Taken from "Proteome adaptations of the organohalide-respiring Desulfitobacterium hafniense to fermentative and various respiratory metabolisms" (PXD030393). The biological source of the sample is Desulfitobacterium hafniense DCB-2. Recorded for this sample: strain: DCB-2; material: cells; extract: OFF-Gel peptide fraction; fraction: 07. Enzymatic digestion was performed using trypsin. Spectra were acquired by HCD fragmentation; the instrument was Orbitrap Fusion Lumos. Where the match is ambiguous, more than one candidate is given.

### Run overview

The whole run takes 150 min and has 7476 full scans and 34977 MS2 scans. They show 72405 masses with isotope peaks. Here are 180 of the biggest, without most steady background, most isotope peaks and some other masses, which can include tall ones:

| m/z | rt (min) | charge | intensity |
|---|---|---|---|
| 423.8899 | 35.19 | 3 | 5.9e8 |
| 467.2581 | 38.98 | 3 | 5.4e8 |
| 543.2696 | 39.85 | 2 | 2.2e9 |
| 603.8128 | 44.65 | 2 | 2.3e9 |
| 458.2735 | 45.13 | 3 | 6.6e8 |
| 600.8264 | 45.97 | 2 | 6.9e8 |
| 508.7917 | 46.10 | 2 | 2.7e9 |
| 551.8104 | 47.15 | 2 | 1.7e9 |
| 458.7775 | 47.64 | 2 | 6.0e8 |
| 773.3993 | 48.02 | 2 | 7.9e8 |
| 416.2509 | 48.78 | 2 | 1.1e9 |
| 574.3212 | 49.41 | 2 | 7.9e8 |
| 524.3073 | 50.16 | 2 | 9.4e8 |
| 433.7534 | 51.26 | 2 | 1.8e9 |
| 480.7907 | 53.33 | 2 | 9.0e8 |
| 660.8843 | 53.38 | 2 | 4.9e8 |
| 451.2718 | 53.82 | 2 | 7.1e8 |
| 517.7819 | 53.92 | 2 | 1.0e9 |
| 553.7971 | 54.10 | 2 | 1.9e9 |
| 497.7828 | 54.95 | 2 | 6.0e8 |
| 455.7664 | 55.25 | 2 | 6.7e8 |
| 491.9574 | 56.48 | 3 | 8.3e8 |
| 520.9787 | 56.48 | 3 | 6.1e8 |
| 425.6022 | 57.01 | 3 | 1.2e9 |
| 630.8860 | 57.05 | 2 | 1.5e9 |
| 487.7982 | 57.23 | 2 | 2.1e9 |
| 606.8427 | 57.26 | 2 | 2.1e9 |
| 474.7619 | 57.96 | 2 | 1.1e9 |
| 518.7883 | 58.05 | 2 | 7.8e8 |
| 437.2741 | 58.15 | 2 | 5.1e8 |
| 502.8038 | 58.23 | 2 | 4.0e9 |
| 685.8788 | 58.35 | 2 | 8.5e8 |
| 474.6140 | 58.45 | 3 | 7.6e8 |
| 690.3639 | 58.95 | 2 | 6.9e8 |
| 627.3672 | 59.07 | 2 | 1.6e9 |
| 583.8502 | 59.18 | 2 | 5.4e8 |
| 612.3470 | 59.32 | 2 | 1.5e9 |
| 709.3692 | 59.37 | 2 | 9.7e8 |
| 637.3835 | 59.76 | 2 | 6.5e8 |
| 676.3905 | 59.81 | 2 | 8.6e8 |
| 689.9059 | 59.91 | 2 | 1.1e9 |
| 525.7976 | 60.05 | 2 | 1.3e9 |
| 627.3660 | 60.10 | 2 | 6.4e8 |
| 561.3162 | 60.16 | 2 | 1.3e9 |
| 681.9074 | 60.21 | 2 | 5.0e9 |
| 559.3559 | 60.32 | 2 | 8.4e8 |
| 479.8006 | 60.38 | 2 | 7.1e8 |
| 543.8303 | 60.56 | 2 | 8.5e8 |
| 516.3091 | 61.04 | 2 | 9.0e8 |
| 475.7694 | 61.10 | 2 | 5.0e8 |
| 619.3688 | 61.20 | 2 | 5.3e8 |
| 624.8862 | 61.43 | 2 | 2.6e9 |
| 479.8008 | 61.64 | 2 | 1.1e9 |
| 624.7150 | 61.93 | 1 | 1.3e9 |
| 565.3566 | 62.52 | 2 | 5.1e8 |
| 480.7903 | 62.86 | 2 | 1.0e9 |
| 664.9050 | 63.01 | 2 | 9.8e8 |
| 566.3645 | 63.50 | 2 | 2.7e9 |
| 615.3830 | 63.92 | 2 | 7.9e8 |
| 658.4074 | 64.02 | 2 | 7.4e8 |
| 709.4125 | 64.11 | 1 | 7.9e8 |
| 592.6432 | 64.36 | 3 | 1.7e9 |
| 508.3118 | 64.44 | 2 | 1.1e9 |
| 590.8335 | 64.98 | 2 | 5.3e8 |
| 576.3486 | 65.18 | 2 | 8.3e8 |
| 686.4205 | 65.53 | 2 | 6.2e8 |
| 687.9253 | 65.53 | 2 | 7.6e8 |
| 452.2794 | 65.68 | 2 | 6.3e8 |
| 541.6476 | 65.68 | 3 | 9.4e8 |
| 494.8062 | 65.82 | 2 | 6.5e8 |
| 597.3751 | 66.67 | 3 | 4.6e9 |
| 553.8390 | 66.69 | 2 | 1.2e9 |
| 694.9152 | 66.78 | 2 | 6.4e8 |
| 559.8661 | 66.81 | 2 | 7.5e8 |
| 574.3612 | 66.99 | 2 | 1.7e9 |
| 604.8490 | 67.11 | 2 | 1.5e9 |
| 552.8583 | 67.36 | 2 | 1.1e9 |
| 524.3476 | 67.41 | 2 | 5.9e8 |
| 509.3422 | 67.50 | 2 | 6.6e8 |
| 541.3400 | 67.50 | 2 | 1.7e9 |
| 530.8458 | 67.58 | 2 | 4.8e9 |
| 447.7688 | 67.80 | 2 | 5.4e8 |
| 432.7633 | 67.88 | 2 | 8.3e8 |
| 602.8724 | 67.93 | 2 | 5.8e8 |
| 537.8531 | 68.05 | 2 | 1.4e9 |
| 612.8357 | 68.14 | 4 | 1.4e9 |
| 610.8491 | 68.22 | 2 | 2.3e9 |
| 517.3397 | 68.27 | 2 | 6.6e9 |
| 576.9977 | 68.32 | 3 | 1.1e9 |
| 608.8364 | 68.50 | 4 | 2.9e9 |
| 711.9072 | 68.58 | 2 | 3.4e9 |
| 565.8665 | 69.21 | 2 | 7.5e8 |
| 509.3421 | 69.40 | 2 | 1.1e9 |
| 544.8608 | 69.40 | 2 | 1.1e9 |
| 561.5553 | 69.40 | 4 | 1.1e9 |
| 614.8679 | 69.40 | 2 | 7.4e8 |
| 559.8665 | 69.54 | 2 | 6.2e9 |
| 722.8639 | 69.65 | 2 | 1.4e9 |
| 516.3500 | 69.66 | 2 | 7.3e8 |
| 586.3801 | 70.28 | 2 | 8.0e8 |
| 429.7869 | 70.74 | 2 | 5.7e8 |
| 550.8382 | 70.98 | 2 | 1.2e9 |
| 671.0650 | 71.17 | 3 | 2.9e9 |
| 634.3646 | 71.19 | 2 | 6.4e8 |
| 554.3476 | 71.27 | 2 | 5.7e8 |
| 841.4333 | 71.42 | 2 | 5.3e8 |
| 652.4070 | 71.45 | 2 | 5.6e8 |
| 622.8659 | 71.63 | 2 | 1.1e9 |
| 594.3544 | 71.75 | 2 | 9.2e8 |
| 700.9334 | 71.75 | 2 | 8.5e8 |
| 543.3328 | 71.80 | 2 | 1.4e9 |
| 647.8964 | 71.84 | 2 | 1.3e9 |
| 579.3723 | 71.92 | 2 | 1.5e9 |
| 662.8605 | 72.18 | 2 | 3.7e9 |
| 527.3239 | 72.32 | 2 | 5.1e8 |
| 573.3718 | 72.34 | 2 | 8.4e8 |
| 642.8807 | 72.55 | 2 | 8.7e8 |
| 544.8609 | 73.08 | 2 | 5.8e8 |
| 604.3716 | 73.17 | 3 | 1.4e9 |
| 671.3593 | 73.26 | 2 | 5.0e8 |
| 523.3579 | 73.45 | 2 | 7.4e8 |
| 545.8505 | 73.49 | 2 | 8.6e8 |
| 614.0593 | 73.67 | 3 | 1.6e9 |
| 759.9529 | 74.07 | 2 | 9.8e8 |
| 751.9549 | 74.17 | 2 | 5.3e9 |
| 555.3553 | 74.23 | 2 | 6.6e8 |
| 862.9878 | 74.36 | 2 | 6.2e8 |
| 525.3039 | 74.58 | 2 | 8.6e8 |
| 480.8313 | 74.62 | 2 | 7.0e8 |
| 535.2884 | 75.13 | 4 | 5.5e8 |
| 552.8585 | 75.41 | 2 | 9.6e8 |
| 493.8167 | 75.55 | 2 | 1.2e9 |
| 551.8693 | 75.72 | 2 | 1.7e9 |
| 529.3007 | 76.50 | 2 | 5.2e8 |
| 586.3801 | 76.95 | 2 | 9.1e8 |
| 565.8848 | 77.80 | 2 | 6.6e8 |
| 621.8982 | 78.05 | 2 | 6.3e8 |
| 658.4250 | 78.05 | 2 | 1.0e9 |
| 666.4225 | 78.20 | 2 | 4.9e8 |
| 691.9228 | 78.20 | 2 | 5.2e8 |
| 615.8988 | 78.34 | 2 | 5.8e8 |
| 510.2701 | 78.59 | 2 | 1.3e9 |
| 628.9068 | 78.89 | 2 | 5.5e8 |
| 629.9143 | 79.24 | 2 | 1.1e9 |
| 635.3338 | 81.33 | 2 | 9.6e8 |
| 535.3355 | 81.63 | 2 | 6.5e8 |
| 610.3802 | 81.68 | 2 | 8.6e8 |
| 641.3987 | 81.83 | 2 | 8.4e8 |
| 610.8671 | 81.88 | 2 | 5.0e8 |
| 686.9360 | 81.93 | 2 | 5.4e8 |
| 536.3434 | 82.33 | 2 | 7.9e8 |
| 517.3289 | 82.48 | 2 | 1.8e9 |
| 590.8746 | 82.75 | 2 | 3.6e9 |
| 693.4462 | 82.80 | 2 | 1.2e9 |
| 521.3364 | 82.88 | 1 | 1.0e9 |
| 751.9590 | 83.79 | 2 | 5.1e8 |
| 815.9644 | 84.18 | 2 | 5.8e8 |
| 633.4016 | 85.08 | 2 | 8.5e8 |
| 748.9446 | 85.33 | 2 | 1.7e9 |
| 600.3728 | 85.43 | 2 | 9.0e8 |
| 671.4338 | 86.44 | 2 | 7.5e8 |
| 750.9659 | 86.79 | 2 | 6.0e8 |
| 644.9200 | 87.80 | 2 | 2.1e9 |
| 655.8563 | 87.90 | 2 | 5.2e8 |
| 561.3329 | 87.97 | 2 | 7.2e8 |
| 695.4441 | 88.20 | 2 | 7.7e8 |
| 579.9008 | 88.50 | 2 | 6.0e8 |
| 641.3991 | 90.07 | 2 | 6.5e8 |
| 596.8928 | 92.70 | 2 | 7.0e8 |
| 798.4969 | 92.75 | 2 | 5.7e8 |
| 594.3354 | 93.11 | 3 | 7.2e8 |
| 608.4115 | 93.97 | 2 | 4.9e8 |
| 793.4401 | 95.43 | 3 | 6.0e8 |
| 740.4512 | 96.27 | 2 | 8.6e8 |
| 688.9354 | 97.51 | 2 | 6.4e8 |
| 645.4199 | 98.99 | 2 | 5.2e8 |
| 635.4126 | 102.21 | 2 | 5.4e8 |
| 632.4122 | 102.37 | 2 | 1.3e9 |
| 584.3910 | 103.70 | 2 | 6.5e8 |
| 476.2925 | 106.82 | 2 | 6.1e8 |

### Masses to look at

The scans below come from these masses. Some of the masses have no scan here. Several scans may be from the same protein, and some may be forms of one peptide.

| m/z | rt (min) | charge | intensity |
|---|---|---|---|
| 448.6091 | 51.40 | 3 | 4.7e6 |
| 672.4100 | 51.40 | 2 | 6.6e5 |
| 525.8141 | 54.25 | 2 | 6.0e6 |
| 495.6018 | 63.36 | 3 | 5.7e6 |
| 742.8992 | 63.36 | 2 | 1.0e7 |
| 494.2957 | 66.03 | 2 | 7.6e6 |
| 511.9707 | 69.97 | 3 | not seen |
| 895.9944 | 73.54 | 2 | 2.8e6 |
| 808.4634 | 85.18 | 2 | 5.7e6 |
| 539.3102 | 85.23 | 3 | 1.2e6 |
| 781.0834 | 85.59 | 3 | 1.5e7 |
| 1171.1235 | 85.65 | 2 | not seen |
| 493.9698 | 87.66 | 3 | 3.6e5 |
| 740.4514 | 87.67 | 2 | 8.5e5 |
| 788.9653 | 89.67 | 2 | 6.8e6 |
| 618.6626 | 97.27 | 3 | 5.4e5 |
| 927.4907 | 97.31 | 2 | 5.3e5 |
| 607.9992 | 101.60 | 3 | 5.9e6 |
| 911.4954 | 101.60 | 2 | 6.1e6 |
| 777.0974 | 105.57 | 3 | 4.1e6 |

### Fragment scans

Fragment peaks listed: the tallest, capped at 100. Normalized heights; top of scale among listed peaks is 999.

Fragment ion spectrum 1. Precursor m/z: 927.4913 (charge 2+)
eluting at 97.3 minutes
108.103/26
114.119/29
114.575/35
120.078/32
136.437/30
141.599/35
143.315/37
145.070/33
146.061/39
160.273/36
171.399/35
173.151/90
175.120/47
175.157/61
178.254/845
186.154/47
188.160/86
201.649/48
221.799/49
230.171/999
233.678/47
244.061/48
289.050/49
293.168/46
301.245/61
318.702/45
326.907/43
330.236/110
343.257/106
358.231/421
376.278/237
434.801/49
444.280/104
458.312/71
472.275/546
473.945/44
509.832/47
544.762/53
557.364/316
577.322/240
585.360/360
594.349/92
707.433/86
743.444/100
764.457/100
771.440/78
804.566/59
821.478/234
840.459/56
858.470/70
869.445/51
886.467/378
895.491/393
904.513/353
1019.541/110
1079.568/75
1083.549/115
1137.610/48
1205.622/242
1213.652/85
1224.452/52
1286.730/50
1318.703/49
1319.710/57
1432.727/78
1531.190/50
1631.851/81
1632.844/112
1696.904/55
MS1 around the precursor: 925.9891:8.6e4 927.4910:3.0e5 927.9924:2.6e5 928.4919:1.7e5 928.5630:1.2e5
Putative peptide: [+229.1629]-QNIWDM[+15.9949]GGLW[+31.9898]K[+229.1629] 0.90
From: Proton-translocating NADH-quinone oxidoreductase, chain L (Dhaf_3743, B8FRJ9)
Peak assignments: 230.171 is intact tag, 472.275 is b2, 358.231 is b1, 895.491 is precursor-64^2+, 886.467 is b5, 585.360 is b3, 904.513 is y6-64, 557.364 is a3, 1205.622 is y8-64, 577.322 is y2-17, 376.278 is y1, 821.478 is y5, 1083.549 is y7, 1019.541 is y7-64, 330.236 is a1, 444.280 is a2, 764.457 is y4, 743.444 is a4, 594.349 is y2, 707.433 is y3, 771.440 is b4, 858.470 is a5, 1319.710 is y9-64 13C, 869.445 is b5-17, 1318.703 is y9-64

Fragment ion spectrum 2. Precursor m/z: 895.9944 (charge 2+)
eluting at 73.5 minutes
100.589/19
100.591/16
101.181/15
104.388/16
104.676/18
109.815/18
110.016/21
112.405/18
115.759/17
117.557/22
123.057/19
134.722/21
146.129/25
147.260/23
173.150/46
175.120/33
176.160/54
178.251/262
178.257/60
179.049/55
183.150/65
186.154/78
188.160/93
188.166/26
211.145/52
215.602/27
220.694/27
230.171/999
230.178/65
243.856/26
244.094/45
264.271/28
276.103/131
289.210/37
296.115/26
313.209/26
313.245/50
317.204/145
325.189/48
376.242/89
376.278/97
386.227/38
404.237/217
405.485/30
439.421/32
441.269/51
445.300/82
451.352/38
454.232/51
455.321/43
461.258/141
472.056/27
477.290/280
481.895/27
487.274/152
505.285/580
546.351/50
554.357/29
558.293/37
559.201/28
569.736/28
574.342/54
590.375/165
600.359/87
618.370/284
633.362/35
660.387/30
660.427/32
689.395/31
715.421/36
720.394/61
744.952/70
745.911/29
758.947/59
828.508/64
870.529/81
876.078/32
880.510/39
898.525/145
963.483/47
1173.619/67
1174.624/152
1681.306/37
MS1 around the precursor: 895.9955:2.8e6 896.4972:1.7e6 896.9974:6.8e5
Putative peptide: [+229.1629]-SSTIPINESK[+229.1629]PC[+57.0215] 0.99
From: Transcriptional regulator, MerR family (Dhaf_4233, B8FUH0)
Peak assignments: 230.171 is intact tag, 505.285 is b3, 618.370 is b4, 477.290 is a3, 404.237 is b2, 590.375 is a4, 487.274 is b3-18, 898.525 is internal PINESK[+229.1629], 317.204 is b1, 276.103 is y2, 376.242 is a2, 600.359 is b4-18, 1173.619 is y8, 828.508 is b6, 720.394 is y4, 179.049 is y1, 574.342 is internal ESK[+229.1629], 454.232 is internal PINE, 325.189 is internal PIN, 963.483 is y6, 386.227 is b2-18, 289.210 is a1, 715.421 is b5, 633.362 is y3

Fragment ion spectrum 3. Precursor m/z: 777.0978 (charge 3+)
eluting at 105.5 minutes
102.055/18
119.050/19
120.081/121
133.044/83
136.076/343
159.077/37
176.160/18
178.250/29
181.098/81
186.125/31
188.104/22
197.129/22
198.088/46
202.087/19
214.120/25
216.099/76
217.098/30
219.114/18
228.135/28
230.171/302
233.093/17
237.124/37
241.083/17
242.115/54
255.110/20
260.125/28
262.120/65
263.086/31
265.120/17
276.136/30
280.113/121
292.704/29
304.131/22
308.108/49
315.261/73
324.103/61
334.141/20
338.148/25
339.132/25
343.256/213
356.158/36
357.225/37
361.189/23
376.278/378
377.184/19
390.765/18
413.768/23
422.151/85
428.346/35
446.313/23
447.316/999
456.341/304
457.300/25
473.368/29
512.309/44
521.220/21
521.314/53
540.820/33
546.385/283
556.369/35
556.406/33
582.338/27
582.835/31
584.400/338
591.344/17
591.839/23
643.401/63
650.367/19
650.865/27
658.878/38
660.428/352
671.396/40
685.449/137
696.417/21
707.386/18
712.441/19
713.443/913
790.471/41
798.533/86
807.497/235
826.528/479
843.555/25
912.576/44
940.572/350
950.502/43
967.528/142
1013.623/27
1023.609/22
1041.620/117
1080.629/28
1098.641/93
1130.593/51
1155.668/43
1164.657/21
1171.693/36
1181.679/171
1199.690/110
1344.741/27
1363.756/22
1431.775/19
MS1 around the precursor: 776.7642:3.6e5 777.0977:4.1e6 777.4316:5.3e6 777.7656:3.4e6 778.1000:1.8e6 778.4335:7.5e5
Putative peptide: [+229.1629]-LIQEINTGTYC[+57.0215]FNVAK[+229.1629] 0.99
From: Bifunctional protein GlmU (glmU, B8FY55)
Peak assignments: 447.316 is y2, 713.443 is b4, 826.528 is b5, 376.278 is y1, 660.428 is y4, 940.572 is b6, 136.076 is imm Y, 584.400 is b3, 456.341 is b2, 230.171 is intact tag, 546.385 is y3, 807.497 is y5, 343.256 is b1, 1181.679 is b9-18, 967.528 is y6, 685.449 is a4, 120.081 is imm F, 280.113 is internal C[+57.0215]F-28, 1041.620 is b7, 1199.690 is b9, 1098.641 is b8, 798.533 is a5, 422.151 is internal C[+57.0215]FN, 133.044 is imm C(cam), 216.099 is internal NT, 315.261 is a1, 262.120 is internal FN, 643.401 is y4-17, 324.103 is internal YC[+57.0215], 242.115 is internal TGT-18, 1130.593 is y7, 308.108 is internal C[+57.0215]F, 198.088 is internal NT-18, 912.576 is a6, 950.502 is y6-17, 790.471 is y5-17, 237.124 is internal TY-28, 159.077 is internal TG, 1171.693 is a9, 428.346 is a2, 556.406 is a3, 186.125 is internal NV-28, 1080.629 is b8-18, 260.125 is internal TGT, 228.135 is internal IN, 1344.741 is b10-18, 1013.623 is a7, 214.120 is internal NV, 361.189 is internal FNV, 1023.609 is b7-18, 188.104 is internal NT-28, 521.220 is internal C[+57.0215]FNV, 696.417 is b4-17, 102.055 is imm E, 265.120 is internal TY

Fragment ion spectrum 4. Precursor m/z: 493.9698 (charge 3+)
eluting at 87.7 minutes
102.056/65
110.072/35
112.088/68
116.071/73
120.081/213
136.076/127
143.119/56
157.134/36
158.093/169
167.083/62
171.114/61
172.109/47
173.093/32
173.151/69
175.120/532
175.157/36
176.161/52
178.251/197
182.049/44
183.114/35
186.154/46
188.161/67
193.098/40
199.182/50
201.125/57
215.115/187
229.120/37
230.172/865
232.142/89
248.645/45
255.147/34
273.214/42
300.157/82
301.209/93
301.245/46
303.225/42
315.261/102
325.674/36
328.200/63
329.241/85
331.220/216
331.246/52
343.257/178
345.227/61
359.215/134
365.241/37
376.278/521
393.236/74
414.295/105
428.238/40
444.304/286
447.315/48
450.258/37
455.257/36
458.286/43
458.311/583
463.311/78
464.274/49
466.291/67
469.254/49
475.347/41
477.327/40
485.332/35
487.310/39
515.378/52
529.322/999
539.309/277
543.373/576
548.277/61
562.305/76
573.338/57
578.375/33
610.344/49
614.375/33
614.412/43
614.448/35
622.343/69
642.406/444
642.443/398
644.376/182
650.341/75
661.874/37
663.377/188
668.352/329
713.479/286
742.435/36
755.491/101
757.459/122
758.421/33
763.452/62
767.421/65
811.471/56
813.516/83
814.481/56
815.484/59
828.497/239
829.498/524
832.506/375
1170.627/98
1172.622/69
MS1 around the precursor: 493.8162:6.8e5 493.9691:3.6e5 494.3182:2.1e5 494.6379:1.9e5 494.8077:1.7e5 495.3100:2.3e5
Putative peptide: [+229.1629]-TIVVAVEM[+31.9898]K[+229.1629] 0.90
From: Small ribosomal subunit protein uS17 (rpsQ, B8G1X5)
Peak assignments: 230.172 is intact tag, 543.373 is b3, 376.278 is y1, 642.443 is b4, 668.352 is y3, 444.304 is b2, 713.479 is b5, 539.309 is y2, 331.220 is b1, 300.157 is internal AVE, 650.341 is y3-18, 102.056 is imm E, 767.421 is y4, 515.378 is a3, 303.225 is a1, 325.674 is y3-18^2+, 614.448 is a4

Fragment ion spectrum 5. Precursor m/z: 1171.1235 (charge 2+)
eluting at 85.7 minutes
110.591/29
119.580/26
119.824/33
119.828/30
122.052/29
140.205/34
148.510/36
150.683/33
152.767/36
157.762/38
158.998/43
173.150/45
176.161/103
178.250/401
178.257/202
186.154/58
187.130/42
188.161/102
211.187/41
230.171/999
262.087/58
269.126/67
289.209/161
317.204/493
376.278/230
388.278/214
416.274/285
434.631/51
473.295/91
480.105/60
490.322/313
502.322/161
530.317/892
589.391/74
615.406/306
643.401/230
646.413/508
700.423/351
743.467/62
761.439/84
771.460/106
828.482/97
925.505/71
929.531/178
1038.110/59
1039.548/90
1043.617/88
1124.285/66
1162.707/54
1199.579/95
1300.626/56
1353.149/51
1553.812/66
Putative peptide: [+229.1629]-SVNIGAGTITC[+57.0215]NYDGVNK[+229.1629] 0.99
From: Bifunctional protein GlmU (glmU, B8FY55)
Peak assignments: 230.171 is intact tag, 530.317 is b3, 646.413 is y4, 317.204 is b1, 700.423 is b5, 490.322 is y2, 615.406 is a4, 416.274 is b2, 376.278 is y1, 643.401 is b4, 388.278 is a2, 929.531 is b8, 289.209 is a1, 502.322 is a3, 771.460 is b6, 828.482 is b7, 473.295 is y2-17, 761.439 is y5, 589.391 is y3, 743.467 is a6, 262.087 is internal TC[+57.0215]

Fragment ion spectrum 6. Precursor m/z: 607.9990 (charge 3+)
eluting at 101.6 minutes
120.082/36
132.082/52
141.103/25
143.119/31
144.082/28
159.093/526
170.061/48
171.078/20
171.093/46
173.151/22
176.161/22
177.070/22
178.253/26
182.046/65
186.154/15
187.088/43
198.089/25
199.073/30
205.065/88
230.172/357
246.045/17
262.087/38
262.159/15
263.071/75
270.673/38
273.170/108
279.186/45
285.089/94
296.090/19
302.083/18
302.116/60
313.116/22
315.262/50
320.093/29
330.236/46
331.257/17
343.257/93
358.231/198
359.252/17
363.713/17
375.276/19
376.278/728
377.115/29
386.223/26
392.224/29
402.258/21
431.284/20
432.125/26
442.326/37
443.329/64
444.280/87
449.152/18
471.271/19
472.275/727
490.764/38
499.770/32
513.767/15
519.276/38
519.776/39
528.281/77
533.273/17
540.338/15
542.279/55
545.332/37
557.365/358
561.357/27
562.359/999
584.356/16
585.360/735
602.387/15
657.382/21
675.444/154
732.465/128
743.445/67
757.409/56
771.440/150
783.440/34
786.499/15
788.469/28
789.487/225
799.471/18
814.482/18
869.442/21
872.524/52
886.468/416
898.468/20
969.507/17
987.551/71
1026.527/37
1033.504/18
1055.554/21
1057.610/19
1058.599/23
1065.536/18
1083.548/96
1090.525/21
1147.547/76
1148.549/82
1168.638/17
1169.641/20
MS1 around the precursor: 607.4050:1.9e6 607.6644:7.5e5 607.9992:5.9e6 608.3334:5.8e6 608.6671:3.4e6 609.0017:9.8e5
Compared with scan 1, this peptide measures about 31.99 Da lighter. The peaks in common include scan 1's b1, b2, b3, b4, b5 and y1. Shifted by that mass: scan 1's y2 to 562.359, y3 to 675.444, y4 to 732.465, y5 to 789.487.
Putative peptide: [+229.1629]-QNIWDM[+15.9949]GGLWK[+229.1629] 0.99
From: Proton-translocating NADH-quinone oxidoreductase, chain L (Dhaf_3743, B8FRJ9)
Peak assignments: 562.359 is y2, 585.360 is b3, 376.278 is y1, 472.275 is b2, 159.093 is imm W, 886.468 is b5, 557.365 is a3, 230.172 is intact tag, 789.487 is y5, 358.231 is b1, 675.444 is y3, 771.440 is b4, 732.465 is y4, 273.170 is y2-17^2+, 1083.548 is b8-64, 205.065 is internal M[+15.9949]G, 444.280 is a2, 1148.549 is b8 13C, 1147.547 is b8, 263.071 is internal DM[+15.9949], 987.551 is y7-64, 743.445 is a4, 302.116 is internal WD, 872.524 is y6-64, 330.236 is a1, 262.087 is internal M[+15.9949]GG, 1026.527 is b7-64, 545.332 is y2-17, 377.115 is internal DM[+15.9949]GG, 320.093 is internal DM[+15.9949]G, 177.070 is internal M[+15.9949]G-28, 1090.525 is b7, 869.442 is b5-17, 449.152 is internal WDM[+15.9949], 1033.504 is b6, 359.252 is y1-17, 969.507 is b6-64

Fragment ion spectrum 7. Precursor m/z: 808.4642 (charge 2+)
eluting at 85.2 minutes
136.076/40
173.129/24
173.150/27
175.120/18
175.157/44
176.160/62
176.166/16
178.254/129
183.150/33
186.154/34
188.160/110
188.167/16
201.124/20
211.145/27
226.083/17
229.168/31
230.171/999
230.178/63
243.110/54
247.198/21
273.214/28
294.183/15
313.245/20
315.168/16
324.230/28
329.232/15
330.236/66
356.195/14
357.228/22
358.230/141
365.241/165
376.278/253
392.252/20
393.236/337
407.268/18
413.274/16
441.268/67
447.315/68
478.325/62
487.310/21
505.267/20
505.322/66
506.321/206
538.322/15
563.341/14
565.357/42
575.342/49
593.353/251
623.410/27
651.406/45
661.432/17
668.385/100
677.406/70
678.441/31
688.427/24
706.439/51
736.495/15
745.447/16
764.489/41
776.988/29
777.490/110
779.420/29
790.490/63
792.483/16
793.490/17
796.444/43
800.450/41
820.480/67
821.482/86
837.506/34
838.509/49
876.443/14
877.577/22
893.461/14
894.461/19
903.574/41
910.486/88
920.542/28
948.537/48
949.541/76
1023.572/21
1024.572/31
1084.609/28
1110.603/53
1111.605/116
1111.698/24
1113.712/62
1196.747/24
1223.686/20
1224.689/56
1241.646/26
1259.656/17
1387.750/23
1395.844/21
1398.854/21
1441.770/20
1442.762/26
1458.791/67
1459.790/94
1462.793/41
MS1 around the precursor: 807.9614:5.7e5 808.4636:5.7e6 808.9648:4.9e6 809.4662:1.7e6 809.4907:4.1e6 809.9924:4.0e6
Putative peptide: [+229.1629]-YLSINQYEK[+229.1629] 0.99
From: Selenocysteine-specific elongation factor (Dhaf_4266, B8FUK1)
Peak assignments: 230.171 is intact tag, 393.236 is b1, 376.278 is y1, 593.353 is b3, 506.321 is b2, 365.241 is a1, 1111.605 is b7, 668.385 is y3, 910.486 is y5, 820.480 is b5, 505.322 is y2, 478.325 is a2, 1110.603 is y7, 706.439 is b4, 575.342 is b3-18, 948.537 is b6, 796.444 is y4, 565.357 is a3, 136.076 is imm Y, 678.441 is a4, 779.420 is y4-17, 920.542 is a6, 688.427 is b4-18, 1023.572 is y6, 487.310 is y2-18, 1223.686 is y8, 315.168 is internal SIN, 792.483 is a5, 356.195 is internal INQ, 893.461 is y5-17

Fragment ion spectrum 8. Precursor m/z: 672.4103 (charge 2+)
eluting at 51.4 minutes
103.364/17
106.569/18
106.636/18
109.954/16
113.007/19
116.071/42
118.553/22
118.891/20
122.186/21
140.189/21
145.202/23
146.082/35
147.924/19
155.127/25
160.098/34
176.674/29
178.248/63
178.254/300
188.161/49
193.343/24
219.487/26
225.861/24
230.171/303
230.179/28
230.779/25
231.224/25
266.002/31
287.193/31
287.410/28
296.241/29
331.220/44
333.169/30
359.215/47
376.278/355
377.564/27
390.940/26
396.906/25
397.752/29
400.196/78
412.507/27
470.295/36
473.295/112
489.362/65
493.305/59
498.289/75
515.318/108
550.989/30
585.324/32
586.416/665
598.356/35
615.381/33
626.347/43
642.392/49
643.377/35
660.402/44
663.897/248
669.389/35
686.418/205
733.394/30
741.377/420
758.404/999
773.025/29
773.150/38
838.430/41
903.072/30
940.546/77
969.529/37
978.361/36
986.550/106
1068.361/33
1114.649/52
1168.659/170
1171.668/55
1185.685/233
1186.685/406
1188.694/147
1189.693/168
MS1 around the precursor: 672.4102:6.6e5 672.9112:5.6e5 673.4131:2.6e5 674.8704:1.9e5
Putative peptide: [+229.1629]-ERQDPIK[+229.1629] 0.90
From: Transposase IS3/IS911 family protein (Dhaf_0953, B8FYC8)
Peak assignments: 758.404 is b4, 586.416 is y3, 741.377 is b4-17, 376.278 is y1, 230.171 is intact tag, 663.897 is precursor-17^2+, 515.318 is b2, 400.196 is internal RQD, 498.289 is b2-17, 489.362 is y2, 493.305 is y6^2+, 359.215 is b1, 331.220 is a1, 626.347 is b3-17, 838.430 is b5-17, 643.377 is b3, 615.381 is a3

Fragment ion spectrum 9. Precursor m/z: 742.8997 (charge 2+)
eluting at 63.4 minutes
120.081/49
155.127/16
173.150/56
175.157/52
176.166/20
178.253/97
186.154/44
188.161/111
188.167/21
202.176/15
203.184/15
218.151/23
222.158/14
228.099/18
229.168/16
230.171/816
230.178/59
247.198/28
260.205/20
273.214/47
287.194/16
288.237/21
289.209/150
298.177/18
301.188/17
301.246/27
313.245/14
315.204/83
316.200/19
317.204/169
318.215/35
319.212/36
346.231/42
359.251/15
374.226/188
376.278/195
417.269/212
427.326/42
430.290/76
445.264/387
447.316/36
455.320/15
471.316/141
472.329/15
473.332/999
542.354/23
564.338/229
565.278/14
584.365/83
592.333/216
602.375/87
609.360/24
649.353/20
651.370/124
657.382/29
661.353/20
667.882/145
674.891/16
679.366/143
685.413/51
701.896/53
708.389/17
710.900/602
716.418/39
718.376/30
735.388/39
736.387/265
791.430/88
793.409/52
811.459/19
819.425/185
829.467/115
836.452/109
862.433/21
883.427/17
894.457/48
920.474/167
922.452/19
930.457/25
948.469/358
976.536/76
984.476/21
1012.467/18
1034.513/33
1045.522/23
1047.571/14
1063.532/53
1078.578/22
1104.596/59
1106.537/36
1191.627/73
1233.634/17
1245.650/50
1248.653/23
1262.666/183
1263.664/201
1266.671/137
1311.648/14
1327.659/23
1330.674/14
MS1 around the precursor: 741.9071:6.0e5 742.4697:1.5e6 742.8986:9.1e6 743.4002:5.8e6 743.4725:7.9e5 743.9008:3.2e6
Putative peptide: [+229.1629]-SGAFSGM[+15.9949]EPK[+229.1629] 0.99
From: Selenocysteine-specific elongation factor (Dhaf_4266, B8FUK1)
Peak assignments: 473.332 is y2, 230.171 is intact tag, 710.900 is precursor-64^2+, 445.264 is b3, 948.469 is b8-64, 736.387 is b6, 564.338 is a4, 592.333 is b4, 417.269 is a3, 376.278 is y1, 374.226 is b2, 819.425 is b7-64, 317.204 is b1, 289.209 is a1, 679.366 is b5, 651.370 is a5, 829.467 is y6-64, 602.375 is y3, 584.365 is y3-18, 976.536 is y7-64, 1104.596 is y9-64, 685.413 is y4-64, 120.081 is imm F, 346.231 is a2, 718.376 is b6-18, 1045.522 is b9-64, 984.476 is a8, 661.353 is b5-18, 1012.467 is b8, 883.427 is b7, 708.389 is a6, 359.251 is y1-17, 455.320 is y2-18, 1047.571 is y8-64

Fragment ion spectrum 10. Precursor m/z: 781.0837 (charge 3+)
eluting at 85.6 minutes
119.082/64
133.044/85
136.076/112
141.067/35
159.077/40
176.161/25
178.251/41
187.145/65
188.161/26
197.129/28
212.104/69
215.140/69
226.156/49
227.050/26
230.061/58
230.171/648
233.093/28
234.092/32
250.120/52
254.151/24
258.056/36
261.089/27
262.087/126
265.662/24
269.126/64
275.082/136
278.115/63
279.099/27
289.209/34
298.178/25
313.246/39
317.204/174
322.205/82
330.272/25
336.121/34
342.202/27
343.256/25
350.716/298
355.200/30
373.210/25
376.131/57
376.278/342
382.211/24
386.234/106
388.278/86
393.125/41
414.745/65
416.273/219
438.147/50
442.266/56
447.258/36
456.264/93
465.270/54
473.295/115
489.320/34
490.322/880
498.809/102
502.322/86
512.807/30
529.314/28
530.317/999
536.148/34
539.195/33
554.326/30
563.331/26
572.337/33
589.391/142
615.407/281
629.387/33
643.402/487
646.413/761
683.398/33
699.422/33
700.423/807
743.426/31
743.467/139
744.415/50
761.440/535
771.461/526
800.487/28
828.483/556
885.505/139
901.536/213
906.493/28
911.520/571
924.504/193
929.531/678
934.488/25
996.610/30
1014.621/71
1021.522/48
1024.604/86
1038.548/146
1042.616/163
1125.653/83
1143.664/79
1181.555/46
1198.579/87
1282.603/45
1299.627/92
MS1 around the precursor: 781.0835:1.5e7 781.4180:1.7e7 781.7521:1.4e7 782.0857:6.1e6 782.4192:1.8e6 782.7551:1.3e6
The same neutral mass as scan 5, in a different charge state and at about the same time. Shared peaks include scan 5's b6, b7, b8, y1, y2, y3, y4 and y5.
Putative peptide: [+229.1629]-SVNIGAGTITC[+57.0215]NYDGVNK[+229.1629] 0.99
From: Bifunctional protein GlmU (glmU, B8FY55)
Peak assignments: 530.317 is b3, 490.322 is y2, 700.423 is b5, 646.413 is y4, 929.531 is b8, 230.171 is intact tag, 911.520 is b8-18, 828.483 is b7, 761.440 is y5, 771.461 is b6, 643.402 is b4, 376.278 is y1, 615.407 is a4, 416.273 is b2, 901.536 is a8, 924.504 is y6, 317.204 is b1, 1042.616 is b9, 1038.548 is y7, 589.391 is y3, 743.467 is a6, 275.082 is internal C[+57.0215]N, 262.087 is internal TC[+57.0215], 473.295 is y2-17, 136.076 is imm Y, 1299.627 is y9, 1198.579 is y8, 1024.604 is b9-18, 502.322 is a3, 388.278 is a2, 133.044 is imm C(cam), 1125.653 is b10-18, 1143.664 is b10, 1014.621 is a9, 215.140 is internal TI, 187.145 is internal TI-28, 278.115 is internal NY, 376.131 is internal TC[+57.0215]N, 250.120 is internal NY-28, 438.147 is internal C[+57.0215]NY, 744.415 is y5-17, 1021.522 is y7-17, 1181.555 is y8-17, 1282.603 is y9-17, 159.077 is internal GT, 141.067 is internal GT-18, 289.209 is a1, 336.121 is internal YDG, 539.195 is internal TC[+57.0215]NY, 683.398 is b5-17, 629.387 is y4-17, 234.092 is internal TC[+57.0215]-28, 743.426 is y5-18, 906.493 is y6-18, 197.129 is internal TI-18, 800.487 is a7, 279.099 is internal YD, 373.210 is internal GTIT

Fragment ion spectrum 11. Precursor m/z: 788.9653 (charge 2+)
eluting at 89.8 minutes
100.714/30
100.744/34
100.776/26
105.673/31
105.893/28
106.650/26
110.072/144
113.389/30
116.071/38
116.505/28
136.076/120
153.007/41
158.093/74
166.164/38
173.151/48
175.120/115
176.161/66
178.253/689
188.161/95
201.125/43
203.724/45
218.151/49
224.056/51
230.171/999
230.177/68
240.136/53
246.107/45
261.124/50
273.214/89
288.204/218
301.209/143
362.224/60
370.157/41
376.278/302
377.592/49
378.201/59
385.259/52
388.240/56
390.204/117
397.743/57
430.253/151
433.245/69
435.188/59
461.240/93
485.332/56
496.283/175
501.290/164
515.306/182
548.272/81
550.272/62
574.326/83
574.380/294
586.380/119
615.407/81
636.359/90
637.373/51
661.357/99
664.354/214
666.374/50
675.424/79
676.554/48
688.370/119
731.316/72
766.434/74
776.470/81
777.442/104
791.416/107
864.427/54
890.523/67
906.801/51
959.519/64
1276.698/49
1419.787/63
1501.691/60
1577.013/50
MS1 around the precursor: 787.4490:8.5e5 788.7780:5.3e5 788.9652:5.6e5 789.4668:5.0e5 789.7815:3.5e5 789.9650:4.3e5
Putative peptide: [+229.1629]-C[+57.0215]ALNLTGIEK[+229.1629] 0.90
From: Selenocysteine-specific elongation factor (Dhaf_4266, B8FUK1)
Peak assignments: 230.171 is intact tag, 376.278 is y1, 688.370 is b4, 390.204 is b1, 461.240 is b2, 574.326 is b3, 776.470 is y5, 675.424 is y4, 433.245 is a2, 959.519 is b7

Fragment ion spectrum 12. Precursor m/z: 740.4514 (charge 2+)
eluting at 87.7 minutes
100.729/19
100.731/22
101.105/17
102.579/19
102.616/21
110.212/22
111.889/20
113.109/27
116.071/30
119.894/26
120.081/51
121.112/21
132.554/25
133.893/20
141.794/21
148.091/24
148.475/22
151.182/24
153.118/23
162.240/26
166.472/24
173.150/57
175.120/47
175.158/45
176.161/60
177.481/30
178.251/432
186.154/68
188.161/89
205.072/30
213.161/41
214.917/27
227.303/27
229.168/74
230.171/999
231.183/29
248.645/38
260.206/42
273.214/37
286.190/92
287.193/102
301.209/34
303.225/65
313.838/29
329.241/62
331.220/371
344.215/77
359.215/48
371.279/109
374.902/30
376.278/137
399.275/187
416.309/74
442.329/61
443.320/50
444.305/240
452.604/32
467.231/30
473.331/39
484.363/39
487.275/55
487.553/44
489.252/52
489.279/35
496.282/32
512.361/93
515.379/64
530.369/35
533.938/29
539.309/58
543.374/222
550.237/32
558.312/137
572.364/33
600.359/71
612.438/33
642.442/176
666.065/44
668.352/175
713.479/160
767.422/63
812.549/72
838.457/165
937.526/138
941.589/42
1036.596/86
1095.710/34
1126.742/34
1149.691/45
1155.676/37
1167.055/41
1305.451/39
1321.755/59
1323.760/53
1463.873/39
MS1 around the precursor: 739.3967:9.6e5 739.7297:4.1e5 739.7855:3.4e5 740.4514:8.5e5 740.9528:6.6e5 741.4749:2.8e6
The same neutral mass as scan 4, in a different charge state and at about the same time. The peaks in common include scan 4's b2, b3, b4, b5, y1, y2, y3 and y4.
Putative peptide: [+229.1629]-TIVVAVEM[+31.9898]K[+229.1629] 0.90
From: Small ribosomal subunit protein uS17 (rpsQ, B8G1X5)
Peak assignments: 230.171 is intact tag, 331.220 is b1, 444.305 is b2, 543.374 is b3, 642.442 is b4, 668.352 is y3, 838.457 is y5, 713.479 is b5, 937.526 is y6, 376.278 is y1, 1036.596 is y7, 416.309 is a2, 812.549 is b6, 303.225 is a1, 515.379 is a3, 767.422 is y4, 539.309 is y2, 1149.691 is y8, 941.589 is b7

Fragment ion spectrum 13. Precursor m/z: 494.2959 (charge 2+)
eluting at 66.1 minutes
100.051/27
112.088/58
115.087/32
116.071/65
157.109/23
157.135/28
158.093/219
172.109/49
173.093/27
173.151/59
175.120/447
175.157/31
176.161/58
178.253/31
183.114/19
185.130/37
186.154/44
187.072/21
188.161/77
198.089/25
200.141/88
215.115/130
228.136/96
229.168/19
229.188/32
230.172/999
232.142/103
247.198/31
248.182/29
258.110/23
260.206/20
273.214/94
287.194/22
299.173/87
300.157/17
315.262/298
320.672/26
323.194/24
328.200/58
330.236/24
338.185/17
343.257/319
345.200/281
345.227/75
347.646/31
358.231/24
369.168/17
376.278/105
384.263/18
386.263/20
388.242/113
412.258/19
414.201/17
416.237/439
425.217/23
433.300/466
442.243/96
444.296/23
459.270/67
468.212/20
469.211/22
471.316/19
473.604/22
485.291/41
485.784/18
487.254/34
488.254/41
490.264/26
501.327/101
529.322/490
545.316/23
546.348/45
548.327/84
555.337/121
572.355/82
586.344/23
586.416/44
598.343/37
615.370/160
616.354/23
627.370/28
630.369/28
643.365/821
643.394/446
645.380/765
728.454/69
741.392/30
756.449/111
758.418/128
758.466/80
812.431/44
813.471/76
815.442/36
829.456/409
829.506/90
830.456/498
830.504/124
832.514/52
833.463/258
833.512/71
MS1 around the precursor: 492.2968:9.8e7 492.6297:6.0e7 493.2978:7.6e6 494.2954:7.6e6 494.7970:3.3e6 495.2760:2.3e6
Putative peptide: [+229.1629]-DALNIGR 0.99
From: Selenocysteine-specific elongation factor (Dhaf_4266, B8FUK1)
Peak assignments: 230.172 is intact tag, 643.365 is b4, 529.322 is b3, 175.120 is y1, 643.394 is y6, 416.237 is b2, 345.200 is b1, 158.093 is y1-17, 615.370 is a4, 215.115 is y2-17, 388.242 is a2, 756.449 is b5, 232.142 is y2, 501.327 is a3, 442.243 is y4-17, 299.173 is internal ALN, 572.355 is y5, 813.471 is b6, 345.227 is y3, 728.454 is a5, 459.270 is y4, 112.088 is imm R-17, 328.200 is y3-17, 485.291 is precursor-18^2+, 157.109 is y1-18, 412.258 is internal ALNI, 485.784 is precursor-17^2+

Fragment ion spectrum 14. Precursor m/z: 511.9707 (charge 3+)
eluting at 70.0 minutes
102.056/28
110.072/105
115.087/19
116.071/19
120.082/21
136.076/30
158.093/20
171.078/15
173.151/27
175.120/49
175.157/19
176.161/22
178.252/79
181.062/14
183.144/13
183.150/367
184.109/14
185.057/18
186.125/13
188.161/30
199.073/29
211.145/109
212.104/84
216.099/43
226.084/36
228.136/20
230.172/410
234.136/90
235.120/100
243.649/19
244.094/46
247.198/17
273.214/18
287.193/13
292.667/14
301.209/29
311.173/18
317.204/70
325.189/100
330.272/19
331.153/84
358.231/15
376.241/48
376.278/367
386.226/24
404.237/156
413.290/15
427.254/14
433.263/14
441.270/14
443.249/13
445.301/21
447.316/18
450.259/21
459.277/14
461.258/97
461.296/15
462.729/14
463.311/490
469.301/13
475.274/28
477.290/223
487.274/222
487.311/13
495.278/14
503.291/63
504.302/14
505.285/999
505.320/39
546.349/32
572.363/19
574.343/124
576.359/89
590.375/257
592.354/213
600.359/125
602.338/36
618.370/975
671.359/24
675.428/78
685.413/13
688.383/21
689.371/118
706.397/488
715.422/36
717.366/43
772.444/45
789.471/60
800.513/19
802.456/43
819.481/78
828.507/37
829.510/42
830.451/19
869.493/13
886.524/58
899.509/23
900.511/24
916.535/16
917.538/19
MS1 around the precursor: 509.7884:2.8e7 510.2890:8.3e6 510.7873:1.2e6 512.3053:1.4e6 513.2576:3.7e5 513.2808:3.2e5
Against scan 2, this peptide measures about 257.08 Da lighter. Recurring here: scan 2's b1, b2, b3, b4, b5 and b6. Moved by the same mass: that scan's y3 to 376.278 (y1 here), y4 to 463.311 (y2 here), y6 to 706.397 (y4 here), y8 to 916.535 (y6 here).
Putative peptide: [+229.1629]-SSTIPINESK[+229.1629] 0.99
From: Transcriptional regulator, MerR family (Dhaf_4233, B8FUH0)
Peak assignments: 505.285 is b3, 618.370 is b4, 463.311 is y2, 706.397 is y4, 230.172 is intact tag, 183.150 is internal IP-28, 376.278 is y1, 590.375 is a4, 477.290 is a3, 487.274 is b3-18, 592.354 is y3, 404.237 is b2, 600.359 is b4-18, 574.343 is y3-18, 689.371 is y4-17, 211.145 is internal IP, 325.189 is internal PIN, 819.481 is y5, 317.204 is b1, 376.241 is a2, 244.094 is internal NE, 216.099 is internal NE-28, 802.456 is y5-17, 828.507 is b6, 226.084 is internal NE-18, 715.422 is b5, 102.056 is imm E, 900.511 is y6-17 13C, 386.226 is b2-18, 899.509 is y6-17, 688.383 is y4-18, 445.301 is y2-18, 450.259 is y6-17^2+, 228.136 is internal IN, 800.513 is a6, 916.535 is y6

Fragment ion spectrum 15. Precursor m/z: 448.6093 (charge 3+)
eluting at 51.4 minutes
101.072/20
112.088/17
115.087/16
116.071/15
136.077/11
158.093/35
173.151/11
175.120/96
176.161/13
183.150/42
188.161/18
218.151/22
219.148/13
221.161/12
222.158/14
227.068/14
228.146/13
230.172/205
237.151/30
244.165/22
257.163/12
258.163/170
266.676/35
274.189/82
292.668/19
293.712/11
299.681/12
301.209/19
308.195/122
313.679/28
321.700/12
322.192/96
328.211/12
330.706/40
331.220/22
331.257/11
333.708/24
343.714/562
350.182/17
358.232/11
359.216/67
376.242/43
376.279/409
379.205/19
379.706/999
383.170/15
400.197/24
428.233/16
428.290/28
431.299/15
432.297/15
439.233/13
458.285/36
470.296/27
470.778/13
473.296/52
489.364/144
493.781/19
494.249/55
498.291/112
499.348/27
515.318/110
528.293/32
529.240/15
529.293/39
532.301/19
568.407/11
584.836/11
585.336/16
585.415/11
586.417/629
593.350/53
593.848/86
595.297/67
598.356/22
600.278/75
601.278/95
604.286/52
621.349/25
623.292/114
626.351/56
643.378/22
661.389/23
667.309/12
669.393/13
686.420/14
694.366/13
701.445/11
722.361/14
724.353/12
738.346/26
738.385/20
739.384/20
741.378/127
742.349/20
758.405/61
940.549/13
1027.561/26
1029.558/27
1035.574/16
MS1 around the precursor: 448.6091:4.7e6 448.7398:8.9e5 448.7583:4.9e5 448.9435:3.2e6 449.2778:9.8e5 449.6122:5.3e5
The same neutral mass as scan 8, at another charge and at about the same time. The peaks in common include scan 8's b1, b2, b3, b4, y1, y2 and y3.
Putative peptide: [+229.1629]-ERQDPIK[+229.1629] 0.99
From: Transposase IS3/IS911 family protein (Dhaf_0953, B8FYC8)
Peak assignments: 379.706 is b4^2+, 586.417 is y3, 376.279 is y1, 230.172 is intact tag, 258.163 is b2^2+, 489.364 is y2, 741.378 is b4-17, 498.291 is b2-17, 515.318 is b2, 322.192 is b3^2+, 359.216 is b1, 758.405 is b4, 626.351 is b3-17, 313.679 is b3-17^2+, 400.197 is internal RQD, 331.220 is a1, 643.378 is b3, 101.072 is imm Q, 112.088 is imm R-17, 428.233 is b5^2+, 701.445 is y4, 568.407 is y3-18, 293.712 is y3^2+

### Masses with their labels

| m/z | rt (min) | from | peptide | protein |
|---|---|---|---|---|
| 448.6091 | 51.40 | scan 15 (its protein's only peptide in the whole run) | [+229.1629]-ERQDPIK[+229.1629] | Transposase IS3/IS911 family protein (B8FYC8) (rests on one peptide) |
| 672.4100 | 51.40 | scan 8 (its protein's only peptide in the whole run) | [+229.1629]-ERQDPIK[+229.1629] | Transposase IS3/IS911 family protein (B8FYC8) (rests on one peptide) |
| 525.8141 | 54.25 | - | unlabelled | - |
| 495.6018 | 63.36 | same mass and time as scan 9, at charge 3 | [+229.1629]-SGAFSGM[+15.9949]EPK[+229.1629] | Selenocysteine-specific elongation factor (B8FUK1) |
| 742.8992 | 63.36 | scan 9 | [+229.1629]-SGAFSGM[+15.9949]EPK[+229.1629] | Selenocysteine-specific elongation factor (B8FUK1) |
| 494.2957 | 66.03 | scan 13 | [+229.1629]-DALNIGR | Selenocysteine-specific elongation factor (B8FUK1) |
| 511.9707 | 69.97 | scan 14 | [+229.1629]-SSTIPINESK[+229.1629] | Transcriptional regulator, MerR family (B8FUH0) |
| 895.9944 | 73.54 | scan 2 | [+229.1629]-SSTIPINESK[+229.1629]PC[+57.0215] | Transcriptional regulator, MerR family (B8FUH0) |
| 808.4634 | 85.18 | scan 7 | [+229.1629]-YLSINQYEK[+229.1629] | Selenocysteine-specific elongation factor (B8FUK1) |
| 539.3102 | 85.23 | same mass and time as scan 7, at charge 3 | [+229.1629]-YLSINQYEK[+229.1629] | Selenocysteine-specific elongation factor (B8FUK1) |
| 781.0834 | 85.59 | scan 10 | [+229.1629]-SVNIGAGTITC[+57.0215]NYDGVNK[+229.1629] | glmU |
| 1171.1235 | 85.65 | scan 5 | [+229.1629]-SVNIGAGTITC[+57.0215]NYDGVNK[+229.1629] | glmU |
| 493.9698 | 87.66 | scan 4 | [+229.1629]-TIVVAVEM[+31.9898]K[+229.1629] | rpsQ |
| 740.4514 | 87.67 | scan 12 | [+229.1629]-TIVVAVEM[+31.9898]K[+229.1629] | rpsQ |
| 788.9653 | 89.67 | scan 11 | [+229.1629]-C[+57.0215]ALNLTGIEK[+229.1629] | Selenocysteine-specific elongation factor (B8FUK1) |
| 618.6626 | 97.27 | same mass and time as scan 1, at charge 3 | [+229.1629]-QNIWDM[+15.9949]GGLW[+31.9898]K[+229.1629] | Proton-translocating NADH-quinone oxidoreductase, chain L (B8FRJ9) |
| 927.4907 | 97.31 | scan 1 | [+229.1629]-QNIWDM[+15.9949]GGLW[+31.9898]K[+229.1629] | Proton-translocating NADH-quinone oxidoreductase, chain L (B8FRJ9) |
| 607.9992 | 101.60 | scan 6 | [+229.1629]-QNIWDM[+15.9949]GGLWK[+229.1629] | Proton-translocating NADH-quinone oxidoreductase, chain L (B8FRJ9) |
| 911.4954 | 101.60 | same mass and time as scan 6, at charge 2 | [+229.1629]-QNIWDM[+15.9949]GGLWK[+229.1629] | Proton-translocating NADH-quinone oxidoreductase, chain L (B8FRJ9) |
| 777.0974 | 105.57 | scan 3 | [+229.1629]-LIQEINTGTYC[+57.0215]FNVAK[+229.1629] | glmU |

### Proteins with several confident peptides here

- Scans 2 and 14: 2 peptides of Transcriptional regulator, MerR family (Dhaf_4233, B8FUH0). These scans cover residues 92-103 of its 137 residues.
- Scans 3, 5 and 10: 2 peptides of Bifunctional protein GlmU (glmU, B8FY55). These scans cover residues 163-178 and 373-390 of its 453 residues.
- Scans 7, 9, 11 and 13: 4 peptides of Selenocysteine-specific elongation factor (Dhaf_4266, B8FUK1). These scans cover residues 242-251, 432-440, 469-478 and 599-605 of its 634 residues.